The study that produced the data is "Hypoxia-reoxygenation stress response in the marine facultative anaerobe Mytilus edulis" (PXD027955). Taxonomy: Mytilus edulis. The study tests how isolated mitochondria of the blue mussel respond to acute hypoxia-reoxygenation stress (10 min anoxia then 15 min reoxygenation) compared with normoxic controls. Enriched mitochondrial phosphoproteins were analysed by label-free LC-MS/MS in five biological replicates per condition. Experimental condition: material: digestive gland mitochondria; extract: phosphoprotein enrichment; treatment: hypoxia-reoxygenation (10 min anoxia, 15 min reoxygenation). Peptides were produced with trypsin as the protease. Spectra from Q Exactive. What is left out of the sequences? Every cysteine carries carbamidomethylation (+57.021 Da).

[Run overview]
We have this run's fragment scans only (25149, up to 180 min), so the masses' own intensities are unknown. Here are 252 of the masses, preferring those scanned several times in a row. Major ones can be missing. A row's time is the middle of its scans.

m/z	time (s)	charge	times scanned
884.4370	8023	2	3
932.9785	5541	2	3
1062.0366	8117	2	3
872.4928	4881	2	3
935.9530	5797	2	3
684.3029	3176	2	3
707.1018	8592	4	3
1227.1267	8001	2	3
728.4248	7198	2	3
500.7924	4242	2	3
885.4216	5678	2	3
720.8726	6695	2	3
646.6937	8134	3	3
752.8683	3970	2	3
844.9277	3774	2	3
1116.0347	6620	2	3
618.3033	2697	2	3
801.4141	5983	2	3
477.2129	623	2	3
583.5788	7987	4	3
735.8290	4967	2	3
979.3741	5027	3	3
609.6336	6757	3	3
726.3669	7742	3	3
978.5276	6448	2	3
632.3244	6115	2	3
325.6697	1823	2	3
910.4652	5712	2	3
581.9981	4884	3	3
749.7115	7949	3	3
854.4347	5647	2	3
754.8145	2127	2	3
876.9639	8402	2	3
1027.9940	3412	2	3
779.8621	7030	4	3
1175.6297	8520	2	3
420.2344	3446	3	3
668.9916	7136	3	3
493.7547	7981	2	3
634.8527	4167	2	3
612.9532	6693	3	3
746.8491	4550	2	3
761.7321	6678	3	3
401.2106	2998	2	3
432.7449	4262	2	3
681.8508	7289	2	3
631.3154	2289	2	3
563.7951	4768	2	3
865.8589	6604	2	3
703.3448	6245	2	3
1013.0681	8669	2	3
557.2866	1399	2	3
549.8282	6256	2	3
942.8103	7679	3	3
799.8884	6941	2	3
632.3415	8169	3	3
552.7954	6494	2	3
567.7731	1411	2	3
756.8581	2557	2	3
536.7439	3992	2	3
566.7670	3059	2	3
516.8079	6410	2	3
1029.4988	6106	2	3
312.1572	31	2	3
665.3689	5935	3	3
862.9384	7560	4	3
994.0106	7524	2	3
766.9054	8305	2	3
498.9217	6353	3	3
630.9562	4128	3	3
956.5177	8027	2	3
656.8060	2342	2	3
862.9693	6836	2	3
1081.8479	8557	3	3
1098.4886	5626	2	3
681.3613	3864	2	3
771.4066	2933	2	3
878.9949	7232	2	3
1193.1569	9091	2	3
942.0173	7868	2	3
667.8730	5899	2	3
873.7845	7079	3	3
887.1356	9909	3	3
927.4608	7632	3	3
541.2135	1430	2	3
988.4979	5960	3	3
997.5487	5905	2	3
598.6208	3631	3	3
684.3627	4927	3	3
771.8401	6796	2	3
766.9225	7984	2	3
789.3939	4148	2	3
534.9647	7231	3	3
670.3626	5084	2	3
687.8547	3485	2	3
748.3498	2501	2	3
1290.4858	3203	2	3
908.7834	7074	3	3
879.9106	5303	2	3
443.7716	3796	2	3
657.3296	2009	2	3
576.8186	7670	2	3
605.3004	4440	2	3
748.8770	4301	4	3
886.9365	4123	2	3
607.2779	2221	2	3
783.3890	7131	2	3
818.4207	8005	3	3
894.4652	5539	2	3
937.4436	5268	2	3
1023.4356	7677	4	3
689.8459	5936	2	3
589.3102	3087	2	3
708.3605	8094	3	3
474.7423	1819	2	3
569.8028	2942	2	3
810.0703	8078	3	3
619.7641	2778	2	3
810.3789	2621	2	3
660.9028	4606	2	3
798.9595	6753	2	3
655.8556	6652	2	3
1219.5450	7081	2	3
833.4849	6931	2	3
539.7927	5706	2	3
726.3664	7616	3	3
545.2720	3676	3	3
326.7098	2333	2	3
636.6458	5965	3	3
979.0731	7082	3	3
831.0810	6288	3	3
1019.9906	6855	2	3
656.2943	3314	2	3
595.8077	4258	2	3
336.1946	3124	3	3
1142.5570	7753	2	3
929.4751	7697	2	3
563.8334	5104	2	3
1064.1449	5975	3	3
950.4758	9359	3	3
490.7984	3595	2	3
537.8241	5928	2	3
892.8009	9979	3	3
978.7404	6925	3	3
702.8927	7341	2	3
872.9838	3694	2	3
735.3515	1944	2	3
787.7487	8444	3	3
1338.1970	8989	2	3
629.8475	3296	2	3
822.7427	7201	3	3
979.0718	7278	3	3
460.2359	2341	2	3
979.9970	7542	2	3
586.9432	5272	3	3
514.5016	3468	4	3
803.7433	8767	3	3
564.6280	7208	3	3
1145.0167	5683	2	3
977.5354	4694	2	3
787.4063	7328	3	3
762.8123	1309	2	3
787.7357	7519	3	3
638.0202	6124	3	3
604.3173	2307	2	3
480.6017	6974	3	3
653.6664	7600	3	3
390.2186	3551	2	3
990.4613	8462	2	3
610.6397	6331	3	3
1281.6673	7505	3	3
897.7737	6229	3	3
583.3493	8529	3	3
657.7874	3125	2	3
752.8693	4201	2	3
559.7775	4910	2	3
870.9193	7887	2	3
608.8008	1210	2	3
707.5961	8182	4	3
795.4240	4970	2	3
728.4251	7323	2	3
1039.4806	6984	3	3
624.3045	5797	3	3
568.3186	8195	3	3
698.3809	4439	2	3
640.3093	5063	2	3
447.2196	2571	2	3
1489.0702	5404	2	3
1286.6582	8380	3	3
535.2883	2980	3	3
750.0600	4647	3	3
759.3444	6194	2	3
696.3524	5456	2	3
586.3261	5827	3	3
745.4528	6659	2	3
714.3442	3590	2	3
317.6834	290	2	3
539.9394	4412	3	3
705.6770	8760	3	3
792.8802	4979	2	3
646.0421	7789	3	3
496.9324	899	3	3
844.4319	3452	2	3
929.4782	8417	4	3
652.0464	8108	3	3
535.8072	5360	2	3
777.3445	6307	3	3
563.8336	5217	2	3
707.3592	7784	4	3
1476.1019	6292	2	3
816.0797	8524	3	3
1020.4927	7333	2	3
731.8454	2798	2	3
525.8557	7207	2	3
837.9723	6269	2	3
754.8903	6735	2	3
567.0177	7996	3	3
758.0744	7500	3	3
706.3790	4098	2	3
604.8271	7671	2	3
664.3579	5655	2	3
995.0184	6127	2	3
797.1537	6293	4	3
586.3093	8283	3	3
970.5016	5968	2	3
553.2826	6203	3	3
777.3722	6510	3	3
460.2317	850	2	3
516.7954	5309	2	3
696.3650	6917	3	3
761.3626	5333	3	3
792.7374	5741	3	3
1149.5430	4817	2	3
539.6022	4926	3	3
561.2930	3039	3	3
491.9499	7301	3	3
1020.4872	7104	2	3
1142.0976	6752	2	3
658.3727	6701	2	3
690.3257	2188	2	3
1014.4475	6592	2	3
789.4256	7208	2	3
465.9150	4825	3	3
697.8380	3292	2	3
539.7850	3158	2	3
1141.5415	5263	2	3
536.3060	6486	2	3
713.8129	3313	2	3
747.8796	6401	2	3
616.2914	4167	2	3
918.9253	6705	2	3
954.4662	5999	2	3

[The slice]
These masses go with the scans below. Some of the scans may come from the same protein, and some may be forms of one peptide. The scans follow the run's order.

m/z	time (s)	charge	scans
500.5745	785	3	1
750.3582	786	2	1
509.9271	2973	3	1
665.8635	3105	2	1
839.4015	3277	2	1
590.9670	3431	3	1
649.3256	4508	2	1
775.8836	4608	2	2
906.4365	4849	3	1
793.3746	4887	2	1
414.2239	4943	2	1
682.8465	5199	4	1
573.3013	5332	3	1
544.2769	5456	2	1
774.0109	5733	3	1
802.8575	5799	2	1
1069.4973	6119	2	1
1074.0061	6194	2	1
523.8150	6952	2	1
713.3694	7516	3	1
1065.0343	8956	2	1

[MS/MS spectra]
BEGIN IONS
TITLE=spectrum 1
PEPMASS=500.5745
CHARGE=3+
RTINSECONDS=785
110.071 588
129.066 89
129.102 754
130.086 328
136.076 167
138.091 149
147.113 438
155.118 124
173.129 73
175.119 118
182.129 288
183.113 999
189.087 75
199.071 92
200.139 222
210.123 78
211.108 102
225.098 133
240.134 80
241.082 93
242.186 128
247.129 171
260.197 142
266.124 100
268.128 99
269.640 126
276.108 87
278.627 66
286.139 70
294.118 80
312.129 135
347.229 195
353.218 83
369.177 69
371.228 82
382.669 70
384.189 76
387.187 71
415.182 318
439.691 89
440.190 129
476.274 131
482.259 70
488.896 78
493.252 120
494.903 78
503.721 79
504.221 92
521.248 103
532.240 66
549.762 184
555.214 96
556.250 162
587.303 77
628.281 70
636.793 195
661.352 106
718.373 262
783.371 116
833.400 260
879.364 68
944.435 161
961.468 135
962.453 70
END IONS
Possible sequences:
1. QVSSHQDGGQESLK (99%)
Protein: GOLGA2 (MEDL_26726, A0A8S3RVI3)
Peak identities:
129.10 y1-H2O
110.07 imm(H)
147.11 y1
130.09 y1-NH3
718.37 y7
833.40 y8
200.14 a2
636.79 y12^2
347.23 y3
549.76 y10^2
944.44 y9-NH3
260.20 y2
312.13 internal SSH
225.10 internal SH
476.27 y4
440.19 internal SSHQ
242.19 y2-H2O
661.35 y6
521.25 b5-H2O
211.11 b2-NH3
266.12 internal HQ
504.22 b10-H2O^2+i
439.69 b9-H2O^2
294.12 internal SSH-H2O
503.72 b10-H2O^2
494.90 precursor-NH3^3
210.12 b2-H2O
587.30 y5-NH3
384.19 b4-H2O
628.28 y12-NH3^2
382.67 b7-H2O^2
879.36 b9-NH3

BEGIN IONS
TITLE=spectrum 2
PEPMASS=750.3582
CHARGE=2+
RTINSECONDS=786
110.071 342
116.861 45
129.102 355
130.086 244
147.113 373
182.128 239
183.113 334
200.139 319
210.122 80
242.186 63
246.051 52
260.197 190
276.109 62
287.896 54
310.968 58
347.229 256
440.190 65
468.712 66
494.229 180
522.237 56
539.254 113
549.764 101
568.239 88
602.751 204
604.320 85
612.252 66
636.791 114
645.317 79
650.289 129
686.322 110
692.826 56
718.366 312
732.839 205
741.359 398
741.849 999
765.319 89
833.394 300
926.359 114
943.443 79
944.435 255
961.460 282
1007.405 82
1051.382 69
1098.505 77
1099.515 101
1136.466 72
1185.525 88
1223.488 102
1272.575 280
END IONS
Same neutral mass as scan 1, in a different charge state and at about the same time. The peaks in common include that scan's y1, y2, y3, y7, y8, y10^2 and y12^2.
Possible sequences:
1. QVSSHQDGGQESLK (99%)
Protein: GOLGA2 (MEDL_26726, A0A8S3RVI3)
Peak identities:
741.85 precursor-NH3^2
741.36 precursor-H2O^2
147.11 y1
129.10 y1-H2O
110.07 imm(H)
200.14 a2
718.37 y7
833.39 y8
961.46 y9
1272.58 y12
347.23 y3
944.44 y9-NH3
130.09 y1-NH3
260.20 y2
650.29 b6-NH3
636.79 y12^2
539.25 b5
686.32 y13^2
1223.49 b12-NH3
549.76 y10^2
1099.52 y10+i
765.32 b7-NH3
568.24 b11-H2O^2
604.32 y5
1007.41 b10-NH3
210.12 b2-H2O
943.44 y9-H2O
1098.51 y10
1136.47 b11-NH3
612.25 b12-NH3^2
440.19 b9-NH3^2
242.19 y2-H2O
522.24 b5-NH3

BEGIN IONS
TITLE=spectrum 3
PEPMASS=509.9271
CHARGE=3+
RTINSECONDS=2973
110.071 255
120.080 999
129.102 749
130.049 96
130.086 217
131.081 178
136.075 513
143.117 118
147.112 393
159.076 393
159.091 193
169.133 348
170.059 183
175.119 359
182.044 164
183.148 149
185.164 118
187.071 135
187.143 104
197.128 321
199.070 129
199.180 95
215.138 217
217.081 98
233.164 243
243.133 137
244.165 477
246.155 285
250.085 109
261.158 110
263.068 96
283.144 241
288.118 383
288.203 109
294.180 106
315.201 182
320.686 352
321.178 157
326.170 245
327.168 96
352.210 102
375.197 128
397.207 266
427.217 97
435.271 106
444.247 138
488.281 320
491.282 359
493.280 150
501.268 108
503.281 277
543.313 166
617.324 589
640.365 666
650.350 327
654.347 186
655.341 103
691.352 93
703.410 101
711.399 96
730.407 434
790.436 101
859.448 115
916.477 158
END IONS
Possible sequences:
1. DM[+15.9949]KPLSEAPVEAPK (99%)
Protein: Coronin (MEDL_4686, A0A8S3Q202)
Peak identities:
129.10 y1-H2O
640.37 y6
244.17 y2
147.11 y1
320.69 y6^2
130.09 y1-NH3
315.20 y3
543.31 y5
444.25 y4
199.07 b2-CH4SO
427.22 y4-NH3
711.40 y7
263.07 b2
Likely co-fragmented peptide: TGEIEIEAR (2+, m/z 509.26): b2 159.08, y1 175.12, y2 246.16, b3 288.12, y3 375.20, y4 488.28, y5 617.32, y6 730.41, y7 859.45

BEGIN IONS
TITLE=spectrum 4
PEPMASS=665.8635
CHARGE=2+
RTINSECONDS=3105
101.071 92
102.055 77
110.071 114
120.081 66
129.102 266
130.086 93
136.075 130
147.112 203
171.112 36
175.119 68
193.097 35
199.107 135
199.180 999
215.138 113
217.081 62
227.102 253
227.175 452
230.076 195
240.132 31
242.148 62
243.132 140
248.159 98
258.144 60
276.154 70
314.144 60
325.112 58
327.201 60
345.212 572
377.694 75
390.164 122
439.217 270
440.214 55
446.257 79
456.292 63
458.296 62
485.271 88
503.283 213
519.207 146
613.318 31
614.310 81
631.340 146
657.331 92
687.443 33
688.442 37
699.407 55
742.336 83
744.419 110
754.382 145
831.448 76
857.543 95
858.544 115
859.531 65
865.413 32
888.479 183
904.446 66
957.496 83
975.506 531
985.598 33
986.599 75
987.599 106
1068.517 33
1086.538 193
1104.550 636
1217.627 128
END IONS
Possible sequences:
1. ILESGSLQGTPTK (99%)
Protein: peptidylprolyl isomerase (MEDL_14787, A0A8S3QSY8)
Peak identities:
199.18 a2
1104.55 y11
345.21 y3
975.51 y10
227.18 b2
129.10 y1-H2O
503.28 y5
147.11 y1
1086.54 y11-H2O
888.48 y9
631.34 y6
243.13 internal LE
199.11 internal TP
1217.63 y12
215.14 internal LE-CO
744.42 y7
248.16 y2
130.09 y1-NH3
101.07 imm(Q)
485.27 y5-H2O
957.50 y10-H2O
614.31 y6-NH3
446.26 y4
102.06 imm(E)
831.45 y8
242.15 internal LQ
217.08 internal ES
327.20 y3-H2O
258.14 internal GSL
171.11 internal TP-CO
240.13 internal GSL-H2O

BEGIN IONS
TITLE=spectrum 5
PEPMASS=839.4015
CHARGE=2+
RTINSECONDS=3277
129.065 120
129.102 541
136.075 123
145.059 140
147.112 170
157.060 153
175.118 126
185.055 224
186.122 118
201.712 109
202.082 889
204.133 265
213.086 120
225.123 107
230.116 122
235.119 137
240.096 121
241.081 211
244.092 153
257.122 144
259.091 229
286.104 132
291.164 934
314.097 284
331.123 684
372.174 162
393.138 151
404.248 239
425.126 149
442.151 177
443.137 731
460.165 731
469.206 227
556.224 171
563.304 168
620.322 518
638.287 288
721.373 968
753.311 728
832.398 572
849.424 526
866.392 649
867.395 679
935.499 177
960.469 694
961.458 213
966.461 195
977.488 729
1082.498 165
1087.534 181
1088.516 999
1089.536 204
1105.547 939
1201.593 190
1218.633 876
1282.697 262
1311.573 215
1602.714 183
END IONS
Possible sequences:
1. SNEELQQQTSELSGK (99%)
Protein: GOLGA2 (MEDL_26726, A0A8S3RVI3)
Peak identities:
1088.52 y10-NH3
721.37 y7
1105.55 y10
291.16 y3
202.08 b2
1218.63 y11
443.14 b4-NH3
460.17 b4
977.49 y9
960.47 y9-NH3
331.12 b3
832.40 y8-NH3
129.10 y1-H2O
849.42 y8
620.32 y6
314.10 b3-NH3
204.13 y2
404.25 y4
259.09 internal EE
185.06 b2-NH3
241.08 internal EE-H2O
1201.59 y11-NH3
1087.53 y10-H2O
442.15 b4-H2O
556.22 b5-NH3
147.11 y1
372.17 internal EEL
244.09 internal NE
257.12 internal QQ
145.06 internal SG
186.12 y2-H2O

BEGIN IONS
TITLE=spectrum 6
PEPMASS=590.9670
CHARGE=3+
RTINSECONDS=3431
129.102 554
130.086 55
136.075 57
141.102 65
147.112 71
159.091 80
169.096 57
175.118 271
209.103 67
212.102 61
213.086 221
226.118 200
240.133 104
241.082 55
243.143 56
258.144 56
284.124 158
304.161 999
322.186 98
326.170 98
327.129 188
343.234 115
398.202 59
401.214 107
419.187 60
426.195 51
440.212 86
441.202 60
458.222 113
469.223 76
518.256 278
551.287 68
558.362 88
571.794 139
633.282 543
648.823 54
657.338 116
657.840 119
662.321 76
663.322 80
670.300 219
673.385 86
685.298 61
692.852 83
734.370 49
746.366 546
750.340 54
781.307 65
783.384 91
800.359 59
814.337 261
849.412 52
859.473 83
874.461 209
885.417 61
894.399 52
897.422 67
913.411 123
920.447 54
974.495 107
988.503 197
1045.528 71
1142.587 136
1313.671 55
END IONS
Possible sequences:
1. KEEAPDINKLDVDER (99%)
Protein: peptidylprolyl isomerase (MEDL_14787, A0A8S3QSY8)
Peak identities:
304.16 y2
746.37 y6
633.28 y5
518.26 y4
175.12 y1
213.09 internal PD
670.30 b6
874.46 y7
988.50 y8
284.12 internal APD
657.84 y11^2+i
657.34 y11^2
458.22 b4
240.13 b2-H2O
326.17 internal PDI
783.38 b7
440.21 b4-H2O
692.85 y12^2
897.42 b8
141.10 internal AP-CO
419.19 y3
169.10 internal AP
243.14 internal NK
258.14 b2
1313.67 y11
648.82 y11-NH3^2
734.37 b13^2

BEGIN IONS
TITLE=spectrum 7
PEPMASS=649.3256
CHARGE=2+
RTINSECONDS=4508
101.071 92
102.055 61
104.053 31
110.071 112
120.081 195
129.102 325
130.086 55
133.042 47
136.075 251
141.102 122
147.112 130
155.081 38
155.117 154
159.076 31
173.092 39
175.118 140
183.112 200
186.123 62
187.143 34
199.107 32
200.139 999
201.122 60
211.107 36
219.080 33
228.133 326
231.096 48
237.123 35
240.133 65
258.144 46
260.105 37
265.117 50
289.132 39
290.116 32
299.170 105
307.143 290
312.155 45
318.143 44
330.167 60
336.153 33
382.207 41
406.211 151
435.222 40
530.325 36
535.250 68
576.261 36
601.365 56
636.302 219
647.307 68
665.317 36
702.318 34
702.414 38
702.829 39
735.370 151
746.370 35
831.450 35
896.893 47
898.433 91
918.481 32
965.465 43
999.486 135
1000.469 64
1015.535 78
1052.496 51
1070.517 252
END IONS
Possible sequences:
1. NIATYVTEVCK (99%)
Protein: peptidylprolyl isomerase (MEDL_14787, A0A8S3QSY8)
Peak identities:
200.14 a2
228.13 b2
129.10 y1-H2O
307.14 y2
1070.52 y9
136.08 imm(Y)
636.30 y5
183.11 internal VT-H2O
735.37 y6
406.21 y3
999.49 y8
147.11 y1
299.17 b3
898.43 y7
535.25 y4
102.06 imm(E)
201.12 internal VT
330.17 internal VTE
130.09 y1-NH3
265.12 internal TY
231.10 internal TE
133.04 imm(C(cam))
312.16 internal VTE-H2O
318.14 internal ATY-H2O
382.21 b4-H2O
435.22 internal ATYV
173.09 internal AT
289.13 y2-H2O
155.08 internal AT-H2O
260.11 internal VC
211.11 b2-NH3
237.12 internal TY-CO
746.37 b7-NH3
336.15 internal ATY
290.12 y2-NH3

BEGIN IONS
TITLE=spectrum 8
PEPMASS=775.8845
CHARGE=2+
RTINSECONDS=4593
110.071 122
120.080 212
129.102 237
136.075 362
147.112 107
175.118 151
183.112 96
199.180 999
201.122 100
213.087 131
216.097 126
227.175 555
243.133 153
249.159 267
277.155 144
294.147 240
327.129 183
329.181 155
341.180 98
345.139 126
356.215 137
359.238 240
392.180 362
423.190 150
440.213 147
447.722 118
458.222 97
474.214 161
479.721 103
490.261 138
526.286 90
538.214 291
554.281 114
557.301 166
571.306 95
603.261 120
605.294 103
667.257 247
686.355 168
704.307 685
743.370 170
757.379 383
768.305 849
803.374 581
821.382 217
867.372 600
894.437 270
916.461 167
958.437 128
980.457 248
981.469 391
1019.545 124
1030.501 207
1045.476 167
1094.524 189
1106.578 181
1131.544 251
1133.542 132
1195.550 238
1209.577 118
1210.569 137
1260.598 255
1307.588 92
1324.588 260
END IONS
Possible sequences:
1. LLETNLVTEDEM[+15.9949]K (99%)
Protein: Pyruvate dehydrogenase E1 component subunit alpha (MEDL_43508, A0A8S3THU1)
Peak identities:
199.18 a2
768.31 y6
704.31 y6-CH4SO
867.37 y7
803.37 y7-CH4SO
227.18 b2
538.21 y4
1324.59 y11
1260.60 y11-CH4SO
1131.54 y10-CH4SO
980.46 y8
667.26 y5
294.15 y2
1195.55 y10
129.10 y1-H2O
1030.50 y9-CH4SO
327.13 internal ETN-H2O
916.46 y8-CH4SO
474.21 y4-CH4SO
329.18 internal TNL
423.19 y3
356.22 b3
345.14 internal ETN
603.26 y5-CH4SO
554.28 b5-NH3
147.11 y1
458.22 internal LETN
571.31 b5

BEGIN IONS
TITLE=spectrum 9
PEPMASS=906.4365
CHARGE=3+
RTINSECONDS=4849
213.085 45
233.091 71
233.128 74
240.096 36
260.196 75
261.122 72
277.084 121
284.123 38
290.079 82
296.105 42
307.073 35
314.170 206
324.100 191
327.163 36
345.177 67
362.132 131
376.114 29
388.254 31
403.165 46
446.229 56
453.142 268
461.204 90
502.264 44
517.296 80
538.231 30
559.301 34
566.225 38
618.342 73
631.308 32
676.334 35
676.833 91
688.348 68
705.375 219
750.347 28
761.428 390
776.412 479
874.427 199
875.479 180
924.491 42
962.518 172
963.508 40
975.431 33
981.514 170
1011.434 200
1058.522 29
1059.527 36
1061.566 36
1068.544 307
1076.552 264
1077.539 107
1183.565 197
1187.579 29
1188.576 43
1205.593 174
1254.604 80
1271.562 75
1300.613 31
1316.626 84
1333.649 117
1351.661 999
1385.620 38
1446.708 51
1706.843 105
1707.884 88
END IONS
Possible sequences:
1. YCEITDKTPYLQENSVASTEQIK (99%)
Protein: Coronin (MEDL_4686, A0A8S3Q202)
Peak identities:
776.41 y7
453.14 b3
1076.55 y10
705.38 y6
1011.43 b8
324.10 b2
875.48 y8
1205.59 y11
962.52 y9
1333.65 y12
1706.84 y15
1316.63 y12-NH3
290.08 internal CE
517.30 y4
260.20 y2
1271.56 b10
233.13 internal PY-CO
618.34 y5
261.12 internal PY
688.35 y6-NH3
345.18 internal TDK
403.17 internal CEI
502.26 internal PYLQ
1188.58 y11-NH3
296.11 a2
566.23 b4
1059.53 y10-NH3
327.16 internal TDK-H2O
631.31 internal PYLQE
388.25 y3
538.23 a4
1187.58 y11-H2O
Likely co-fragmented peptide: LAEM[+15.9949]PADSGYPAYLAAR (2+, m/z 906.44): b3 314.17, b4 461.20, y7 761.43, y8 924.49, y9 981.51, y10 1068.54, y11 1183.57, y12 1254.60, y13 1351.66

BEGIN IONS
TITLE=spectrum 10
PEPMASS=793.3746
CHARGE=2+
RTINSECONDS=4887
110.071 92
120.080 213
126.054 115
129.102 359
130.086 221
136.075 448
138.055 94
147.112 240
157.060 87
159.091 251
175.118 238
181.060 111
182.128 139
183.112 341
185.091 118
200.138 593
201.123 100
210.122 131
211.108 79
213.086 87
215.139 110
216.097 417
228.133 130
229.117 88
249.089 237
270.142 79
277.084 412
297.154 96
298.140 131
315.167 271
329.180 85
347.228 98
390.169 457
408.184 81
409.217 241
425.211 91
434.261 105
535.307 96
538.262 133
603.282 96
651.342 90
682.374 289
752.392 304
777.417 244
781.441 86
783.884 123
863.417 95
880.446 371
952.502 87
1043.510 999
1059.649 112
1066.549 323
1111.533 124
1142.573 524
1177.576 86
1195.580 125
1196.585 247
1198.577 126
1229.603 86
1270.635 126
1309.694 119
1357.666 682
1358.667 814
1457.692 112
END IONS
Possible sequences:
1. M[+15.9949]ELENGNVFTSSLK via the M+1 peak (85%)
2. M[+15.9949]ELEN[+0.9840]GNVFTSSLK (5%)
Protein: Uncharacterized protein (MEDL_18909, A0A8S3R6W1)
Peak identities (top candidate):
390.17 b3
277.08 b2
129.10 y1-H2O
1066.55 y10
682.37 y6
1196.59 y11+i
147.11 y1
249.09 a2
130.09 y1-NH3
120.08 imm(F)
1195.58 y11
434.26 y4
347.23 y3
535.31 y5
952.50 y9
213.09 b2-CH4SO
1177.58 y11-H2O
781.44 y7

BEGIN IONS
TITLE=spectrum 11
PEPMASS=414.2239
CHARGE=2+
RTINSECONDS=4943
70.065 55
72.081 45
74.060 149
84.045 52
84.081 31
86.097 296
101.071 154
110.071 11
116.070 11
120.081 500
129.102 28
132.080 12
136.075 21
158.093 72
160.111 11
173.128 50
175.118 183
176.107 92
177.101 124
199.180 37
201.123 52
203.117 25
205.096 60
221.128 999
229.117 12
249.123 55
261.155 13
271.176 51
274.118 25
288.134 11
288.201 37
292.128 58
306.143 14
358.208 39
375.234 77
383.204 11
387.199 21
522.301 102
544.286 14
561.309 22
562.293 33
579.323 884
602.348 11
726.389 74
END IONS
Possible sequences:
1. TFGFSLR (99%)
Protein: Letm1 RBD domain-containing protein (MEDL_48394, A0A8S3TZA9)
Peak identities:
221.13 a2
579.32 y5
120.08 imm(F)
86.10 imm(L/I)
175.12 y1
74.06 a1
177.10 internal FG-CO
522.30 y4
375.23 y3
726.39 y6
158.09 y1-NH3
205.10 internal FG
292.13 internal GFS
249.12 b2
201.12 internal SL
271.18 y2-NH3
173.13 internal SL-CO
358.21 y3-NH3
288.20 y2
562.29 y5-NH3
274.12 internal GFS-H2O
561.31 y5-H2O
306.14 b3
288.13 b3-H2O

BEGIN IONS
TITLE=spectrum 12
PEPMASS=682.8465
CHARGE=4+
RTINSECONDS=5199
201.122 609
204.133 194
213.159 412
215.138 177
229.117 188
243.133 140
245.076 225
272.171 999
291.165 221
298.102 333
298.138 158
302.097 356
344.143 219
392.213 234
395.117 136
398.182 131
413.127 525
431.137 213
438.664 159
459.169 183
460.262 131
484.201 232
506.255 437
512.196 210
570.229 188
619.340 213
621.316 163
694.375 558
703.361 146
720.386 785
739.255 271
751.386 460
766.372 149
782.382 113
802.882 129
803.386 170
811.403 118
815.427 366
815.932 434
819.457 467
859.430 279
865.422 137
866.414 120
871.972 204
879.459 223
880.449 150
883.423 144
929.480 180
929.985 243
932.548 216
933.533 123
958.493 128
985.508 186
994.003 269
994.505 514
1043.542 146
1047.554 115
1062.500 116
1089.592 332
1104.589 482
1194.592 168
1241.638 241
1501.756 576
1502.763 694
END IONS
Possible sequences:
1. VIEGEDVEDIKPYHGDIVTINTSGK (99%)
Protein: peptidylprolyl isomerase (MEDL_14787, A0A8S3QSY8)
Peak identities:
720.39 y7
1502.76 y14+i
1501.76 y14
994.51 y18^2+i
1104.59 y11
819.46 y8
751.39 y14^2
506.26 y5
815.93 y15^2+i
213.16 b2
815.43 y15^2
302.10 internal GED
994.00 y18^2
929.99 y17^2+i
1241.64 y12
392.21 y4
291.17 y3
344.14 internal EDV
932.55 y9
431.14 internal EGED
619.34 y6
871.97 y16^2
204.13 y2
570.23 internal PYHGD
985.51 y18-NH3^2
459.17 internal DVED
929.48 y17^2
621.32 y12^2
703.36 y7-NH3
1043.54 y19^2
398.18 internal PYH
1047.55 y10

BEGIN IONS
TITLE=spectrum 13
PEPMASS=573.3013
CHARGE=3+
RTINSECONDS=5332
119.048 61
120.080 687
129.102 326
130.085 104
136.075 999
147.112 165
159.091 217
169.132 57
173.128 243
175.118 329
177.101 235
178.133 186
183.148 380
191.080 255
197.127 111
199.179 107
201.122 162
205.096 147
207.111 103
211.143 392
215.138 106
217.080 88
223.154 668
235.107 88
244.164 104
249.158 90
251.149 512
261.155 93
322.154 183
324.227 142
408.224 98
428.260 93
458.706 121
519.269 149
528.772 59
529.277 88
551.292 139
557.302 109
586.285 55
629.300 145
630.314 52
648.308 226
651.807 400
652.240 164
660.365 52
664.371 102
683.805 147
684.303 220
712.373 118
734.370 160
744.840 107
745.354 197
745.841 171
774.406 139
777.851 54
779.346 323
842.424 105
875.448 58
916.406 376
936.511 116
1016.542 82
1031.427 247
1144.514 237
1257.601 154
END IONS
Possible sequences:
1. HLPIILDHMEIACR (99%)
Protein: Letm1 RBD domain-containing protein (MEDL_48394, A0A8S3TZA9)
Peak identities:
223.15 a2
251.15 b2
916.41 y7
175.12 y1
779.35 y6
1031.43 y8
1144.51 y9
648.31 y5
734.37 y12^2
1257.60 y10
519.27 y4
629.30 y10^2
324.23 internal LPI
458.71 y7^2

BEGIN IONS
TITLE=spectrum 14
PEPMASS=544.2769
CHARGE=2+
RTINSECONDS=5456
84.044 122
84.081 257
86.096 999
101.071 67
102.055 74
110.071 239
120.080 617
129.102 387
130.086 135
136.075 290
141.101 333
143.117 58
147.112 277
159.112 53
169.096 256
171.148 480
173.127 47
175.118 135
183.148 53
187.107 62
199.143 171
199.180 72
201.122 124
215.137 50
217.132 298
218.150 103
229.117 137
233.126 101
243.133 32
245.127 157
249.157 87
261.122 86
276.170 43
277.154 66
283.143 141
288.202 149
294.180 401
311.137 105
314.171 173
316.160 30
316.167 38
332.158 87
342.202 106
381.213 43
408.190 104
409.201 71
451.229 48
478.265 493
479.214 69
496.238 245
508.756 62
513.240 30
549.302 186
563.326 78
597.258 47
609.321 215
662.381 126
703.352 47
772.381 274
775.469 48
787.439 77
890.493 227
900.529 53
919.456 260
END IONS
Possible sequences:
1. APFYISDFK (99%)
Protein: Uncharacterized protein (MEDL_56150, A0A8S3UP95)
Peak identities:
86.10 imm(L/I)
120.08 imm(F)
294.18 y2
129.10 y1-H2O
141.10 a2
217.13 internal PF-CO
136.08 imm(Y)
147.11 y1
772.38 y6
919.46 y7
84.08 imm(K-NH3)
169.10 b2
496.24 y4
609.32 y5
245.13 internal PF
283.14 internal FY-CO
130.09 y1-NH3
201.12 internal IS
311.14 internal FY
408.19 internal PFY
479.21 y4-NH3
277.15 y2-NH3
508.76 y8^2
451.23 y7-H2O^2
173.13 internal IS-CO
276.17 y2-H2O
316.17 b3
Likely co-fragmented peptide: VVDLLAPYAK (2+, m/z 544.82): b2 199.14, y2 218.15, b3 314.17, y3 381.21, y4 478.27, y5 549.30, y6 662.38, y7 775.47, y8 890.49

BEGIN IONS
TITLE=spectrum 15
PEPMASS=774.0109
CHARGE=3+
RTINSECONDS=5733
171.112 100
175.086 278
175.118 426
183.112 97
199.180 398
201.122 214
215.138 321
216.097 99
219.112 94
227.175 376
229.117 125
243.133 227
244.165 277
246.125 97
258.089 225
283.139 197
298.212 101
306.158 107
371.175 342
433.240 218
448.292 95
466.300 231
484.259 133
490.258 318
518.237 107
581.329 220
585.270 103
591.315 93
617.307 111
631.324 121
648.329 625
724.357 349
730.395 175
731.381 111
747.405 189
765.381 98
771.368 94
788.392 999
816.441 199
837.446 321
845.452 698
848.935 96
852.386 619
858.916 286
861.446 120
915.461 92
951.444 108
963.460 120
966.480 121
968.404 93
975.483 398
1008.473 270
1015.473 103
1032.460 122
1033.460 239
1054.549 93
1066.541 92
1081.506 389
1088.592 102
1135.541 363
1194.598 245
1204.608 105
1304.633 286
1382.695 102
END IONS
Possible sequences:
1. LPCIFVCENNGYGM[+15.9949]GTSVER via the M+1 peak (65%)
2. LPCIFVCENN[+0.9840]GYGM[+15.9949]GTSVER (20%)
Protein: Pyruvate dehydrogenase E1 component subunit alpha (MEDL_43508, A0A8S3THU1)
Peak identities (top candidate):
788.39 y8-CH4SO
648.33 y6
852.39 y8
175.12 y1
371.18 b3
490.26 y4
1008.47 y10-CH4SO
730.40 b6
484.26 b4
631.32 b5
591.32 y5

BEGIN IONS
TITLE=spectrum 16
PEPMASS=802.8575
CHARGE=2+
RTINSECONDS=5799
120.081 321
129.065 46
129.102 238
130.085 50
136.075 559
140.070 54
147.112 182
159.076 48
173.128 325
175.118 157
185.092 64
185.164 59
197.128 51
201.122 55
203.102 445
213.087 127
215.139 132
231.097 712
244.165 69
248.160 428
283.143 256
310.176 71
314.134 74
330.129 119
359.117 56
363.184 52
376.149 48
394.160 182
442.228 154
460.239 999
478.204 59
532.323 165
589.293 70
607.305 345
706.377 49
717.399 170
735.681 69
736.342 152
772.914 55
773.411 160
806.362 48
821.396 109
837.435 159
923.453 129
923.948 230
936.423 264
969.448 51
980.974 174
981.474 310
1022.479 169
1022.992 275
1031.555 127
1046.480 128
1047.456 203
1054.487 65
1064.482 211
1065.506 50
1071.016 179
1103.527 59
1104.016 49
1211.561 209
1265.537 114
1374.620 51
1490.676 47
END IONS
Possible sequences:
1. TEYFQDDVFPDTK (99%)
Protein: Coronin (MEDL_4686, A0A8S3Q202)
Peak identities:
460.24 y4
231.10 b2
136.08 imm(Y)
203.10 a2
248.16 y2
607.31 y5
120.08 imm(F)
936.42 y8
129.10 y1-H2O
1064.48 y9
1211.56 y10
1047.46 y9-NH3
147.11 y1
394.16 b3
442.23 y4-H2O
1046.48 y9-H2O
213.09 b2-H2O
330.13 internal DDV
821.40 y7
314.13 internal PDT
589.29 y5-H2O
359.12 internal QDD
363.18 y3
1374.62 y11
130.09 y1-NH3
706.38 y6
376.15 b3-H2O

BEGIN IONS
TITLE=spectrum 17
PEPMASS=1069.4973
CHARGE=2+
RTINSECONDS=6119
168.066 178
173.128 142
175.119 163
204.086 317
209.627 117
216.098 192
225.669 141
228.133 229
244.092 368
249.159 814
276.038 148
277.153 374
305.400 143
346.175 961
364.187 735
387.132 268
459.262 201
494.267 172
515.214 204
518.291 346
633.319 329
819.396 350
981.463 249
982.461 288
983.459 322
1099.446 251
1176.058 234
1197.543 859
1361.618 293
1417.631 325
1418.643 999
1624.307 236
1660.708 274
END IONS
Possible sequences: no reliable match

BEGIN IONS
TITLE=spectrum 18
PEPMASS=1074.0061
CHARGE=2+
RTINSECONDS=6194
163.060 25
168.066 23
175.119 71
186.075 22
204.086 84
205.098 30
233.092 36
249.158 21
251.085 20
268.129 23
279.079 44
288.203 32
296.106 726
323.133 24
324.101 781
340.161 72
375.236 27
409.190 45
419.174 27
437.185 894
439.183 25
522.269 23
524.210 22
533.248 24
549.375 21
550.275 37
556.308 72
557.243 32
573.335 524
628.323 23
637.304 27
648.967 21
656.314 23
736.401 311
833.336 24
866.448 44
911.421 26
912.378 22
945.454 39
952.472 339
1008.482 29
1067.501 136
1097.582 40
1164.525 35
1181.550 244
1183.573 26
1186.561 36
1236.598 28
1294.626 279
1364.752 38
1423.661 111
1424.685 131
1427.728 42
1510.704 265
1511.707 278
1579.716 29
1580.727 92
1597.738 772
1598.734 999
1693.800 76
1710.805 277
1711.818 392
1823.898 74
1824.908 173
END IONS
Possible sequences:
1. CYLISSELNDSEYPTSLR (99%)
Protein: Uncharacterized protein (MEDL_13645, A0A8S3QV53)
Peak identities:
1598.73 y14+i
437.19 b3
324.10 b2
1597.74 y14
296.11 a2
573.34 y5
1711.82 y15+i
952.47 y8
736.40 y6
1294.63 y11
1511.71 y13+i
1710.81 y15
1510.70 y13
1181.55 y10
1067.50 y9
1423.66 y12
1693.80 y15-NH3
1823.90 y16
556.31 y5-NH3
175.12 y1
409.19 a3
550.28 b4
1164.53 y10-NH3
288.20 y2
1579.72 y14-H2O
419.17 b3-H2O
637.30 b5
375.24 y3

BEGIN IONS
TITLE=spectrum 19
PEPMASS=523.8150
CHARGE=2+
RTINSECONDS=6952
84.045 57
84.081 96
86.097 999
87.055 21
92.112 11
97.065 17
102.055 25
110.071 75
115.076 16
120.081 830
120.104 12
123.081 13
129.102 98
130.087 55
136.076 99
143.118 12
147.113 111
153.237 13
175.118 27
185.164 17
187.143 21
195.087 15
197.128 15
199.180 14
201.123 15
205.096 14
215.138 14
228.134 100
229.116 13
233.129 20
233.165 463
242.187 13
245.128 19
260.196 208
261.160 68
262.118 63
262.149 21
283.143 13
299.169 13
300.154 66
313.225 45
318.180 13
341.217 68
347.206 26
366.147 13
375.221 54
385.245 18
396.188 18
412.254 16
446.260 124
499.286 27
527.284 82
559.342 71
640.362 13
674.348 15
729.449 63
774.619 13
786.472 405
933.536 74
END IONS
Possible sequences:
1. LFGGLIADIK (99%)
Protein: Uncharacterized protein (MEDL_56150, A0A8S3UP95)
Peak identities:
86.10 imm(L/I)
120.08 imm(F)
233.17 a2
786.47 y8
260.20 y2
446.26 y4
147.11 y1
228.13 internal GGL
129.10 y1-H2O
84.08 imm(K-NH3)
933.54 y9
559.34 y5
341.22 internal GGLI
261.16 b2
300.15 internal IAD
262.12 internal FGG
729.45 y7
130.09 y1-NH3
375.22 y3
201.12 internal DI-CO
205.10 internal FG
318.18 b3
229.12 internal DI
242.19 y2-H2O

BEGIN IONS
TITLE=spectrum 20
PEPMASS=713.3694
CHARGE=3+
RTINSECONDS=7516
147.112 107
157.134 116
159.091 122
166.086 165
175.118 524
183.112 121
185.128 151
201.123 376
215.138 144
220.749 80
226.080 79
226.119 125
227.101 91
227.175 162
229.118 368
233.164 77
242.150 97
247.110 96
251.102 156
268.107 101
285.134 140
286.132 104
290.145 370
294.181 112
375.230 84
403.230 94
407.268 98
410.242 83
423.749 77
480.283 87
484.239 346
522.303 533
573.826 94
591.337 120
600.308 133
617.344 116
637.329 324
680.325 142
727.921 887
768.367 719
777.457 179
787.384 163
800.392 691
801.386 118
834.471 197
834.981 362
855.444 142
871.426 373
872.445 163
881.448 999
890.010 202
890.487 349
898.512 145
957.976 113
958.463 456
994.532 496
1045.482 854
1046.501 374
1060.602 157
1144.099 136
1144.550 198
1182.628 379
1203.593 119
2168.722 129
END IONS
Possible sequences:
1. FHPLASDILVSSAYDFTVR (99%)
Protein: Coronin (MEDL_4686, A0A8S3Q202)
Peak identities:
881.45 b8
1045.48 y9
768.37 b7
800.39 y6
522.30 y4
175.12 y1
994.53 b9
958.46 y8
201.12 internal TV
871.43 y7
229.12 internal DI
484.24 internal PLASD
637.33 y5
1144.55 y10
227.18 internal IL
185.13 internal LA
285.13 b2
183.11 internal TV-H2O
157.13 internal LA-CO
375.23 y3

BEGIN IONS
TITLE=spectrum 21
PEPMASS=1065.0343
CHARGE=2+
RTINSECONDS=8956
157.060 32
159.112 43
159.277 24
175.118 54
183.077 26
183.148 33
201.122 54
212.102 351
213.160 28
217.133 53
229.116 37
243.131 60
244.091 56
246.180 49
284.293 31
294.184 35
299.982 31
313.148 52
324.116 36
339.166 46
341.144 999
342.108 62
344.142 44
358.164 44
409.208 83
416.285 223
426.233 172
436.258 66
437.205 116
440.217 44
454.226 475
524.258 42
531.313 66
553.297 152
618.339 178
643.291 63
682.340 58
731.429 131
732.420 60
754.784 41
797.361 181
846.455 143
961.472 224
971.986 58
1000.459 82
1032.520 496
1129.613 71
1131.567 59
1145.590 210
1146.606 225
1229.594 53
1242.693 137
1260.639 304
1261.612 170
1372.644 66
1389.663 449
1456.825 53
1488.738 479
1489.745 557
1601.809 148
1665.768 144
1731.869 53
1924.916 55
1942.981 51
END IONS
Possible sequences:
1. SVPNEIVEDIADDISDGIVK via the M+1 peak (65%)
2. SVPN[+0.9840]EIVEDIADDISDGIVK (30%)
Protein: peptidylprolyl isomerase (MEDL_14787, A0A8S3QSY8)
Peak identities (top candidate):
341.14 internal PNE
1489.75 y14+i
1032.52 y10
1488.74 y14
454.23 internal PNEI
1389.66 y13
1260.64 y12
961.47 y9
416.29 y4
1145.59 y11
618.34 y6
553.30 internal PNEIV
1601.81 y15
846.46 y8
731.43 y7
531.31 y5
1372.64 y13-NH3
682.34 internal PNEIVE
1924.92 y18-NH3
246.18 y2
344.14 internal VED
159.11 a2

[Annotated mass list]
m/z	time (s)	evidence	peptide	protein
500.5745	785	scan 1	QVSSHQDGGQESLK	GOLGA2 (A0A8S3RVI3)
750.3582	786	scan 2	QVSSHQDGGQESLK	GOLGA2 (A0A8S3RVI3)
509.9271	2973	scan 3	DM[+15.9949]KPLSEAPVEAPK	Coronin (A0A8S3Q202)
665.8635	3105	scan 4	ILESGSLQGTPTK	peptidylprolyl isomerase (A0A8S3QSY8)
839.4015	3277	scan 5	SNEELQQQTSELSGK	GOLGA2 (A0A8S3RVI3)
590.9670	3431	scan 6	KEEAPDINKLDVDER	peptidylprolyl isomerase (A0A8S3QSY8)
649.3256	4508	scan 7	NIATYVTEVCK	peptidylprolyl isomerase (A0A8S3QSY8)
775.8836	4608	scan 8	LLETNLVTEDEM[+15.9949]K	Pyruvate dehydrogenase E1 component subunit alpha (A0A8S3THU1)
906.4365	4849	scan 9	YCEITDKTPYLQENSVASTEQIK	Coronin (A0A8S3Q202)
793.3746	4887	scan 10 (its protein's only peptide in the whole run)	M[+15.9949]ELENGNVFTSSLK via the M+1 peak	Uncharacterized protein (A0A8S3R6W1) (rests on one peptide)
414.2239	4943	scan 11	TFGFSLR	Letm1 RBD domain-containing protein (A0A8S3TZA9)
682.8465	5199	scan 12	VIEGEDVEDIKPYHGDIVTINTSGK	peptidylprolyl isomerase (A0A8S3QSY8)
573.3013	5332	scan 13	HLPIILDHMEIACR	Letm1 RBD domain-containing protein (A0A8S3TZA9)
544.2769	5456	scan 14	APFYISDFK	Uncharacterized protein (A0A8S3UP95)
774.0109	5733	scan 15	LPCIFVCENNGYGM[+15.9949]GTSVER via the M+1 peak (uncertain)	Pyruvate dehydrogenase E1 component subunit alpha (A0A8S3THU1)
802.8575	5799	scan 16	TEYFQDDVFPDTK	Coronin (A0A8S3Q202)
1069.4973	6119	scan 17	unknown	-
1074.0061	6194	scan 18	CYLISSELNDSEYPTSLR	Uncharacterized protein (A0A8S3QV53)
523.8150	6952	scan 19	LFGGLIADIK	Uncharacterized protein (A0A8S3UP95)
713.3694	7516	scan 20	FHPLASDILVSSAYDFTVR	Coronin (A0A8S3Q202)
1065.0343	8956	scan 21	SVPNEIVEDIADDISDGIVK via the M+1 peak (uncertain)	peptidylprolyl isomerase (A0A8S3QSY8)

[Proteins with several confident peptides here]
- Scans 1, 2 and 5: 2 peptides of GOLGA2 (MEDL_26726, A0A8S3RVI3). These scans cover residues 268-282 and 313-326 of its 979 residues.
- Scans 3, 9, 16 and 20: 4 peptides of Coronin (MEDL_4686, A0A8S3Q202). These scans cover residues 267-289, 549-567, 754-766 and 795-808 of its 861 residues.
- Scans 4, 6, 7, 12 and 21: 5 peptides of peptidylprolyl isomerase (MEDL_14787, A0A8S3QSY8). These scans cover residues 115-134, 139-149, 252-276, 349-363 and 396-408 of its 559 residues.
- Scans 8 and 15: 2 peptides of Pyruvate dehydrogenase E1 component subunit alpha (MEDL_43508, A0A8S3THU1). These scans cover residues 211-230 and 318-330 of its 384 residues.
- Scans 11 and 13: 2 peptides of Letm1 RBD domain-containing protein (MEDL_48394, A0A8S3TZA9). These scans cover residues 172-185 and 242-248 of its 594 residues.
- Scans 14 and 19: 2 peptides of Uncharacterized protein (MEDL_56150, A0A8S3UP95). These scans cover residues 139-148 and 151-159 of its 208 residues.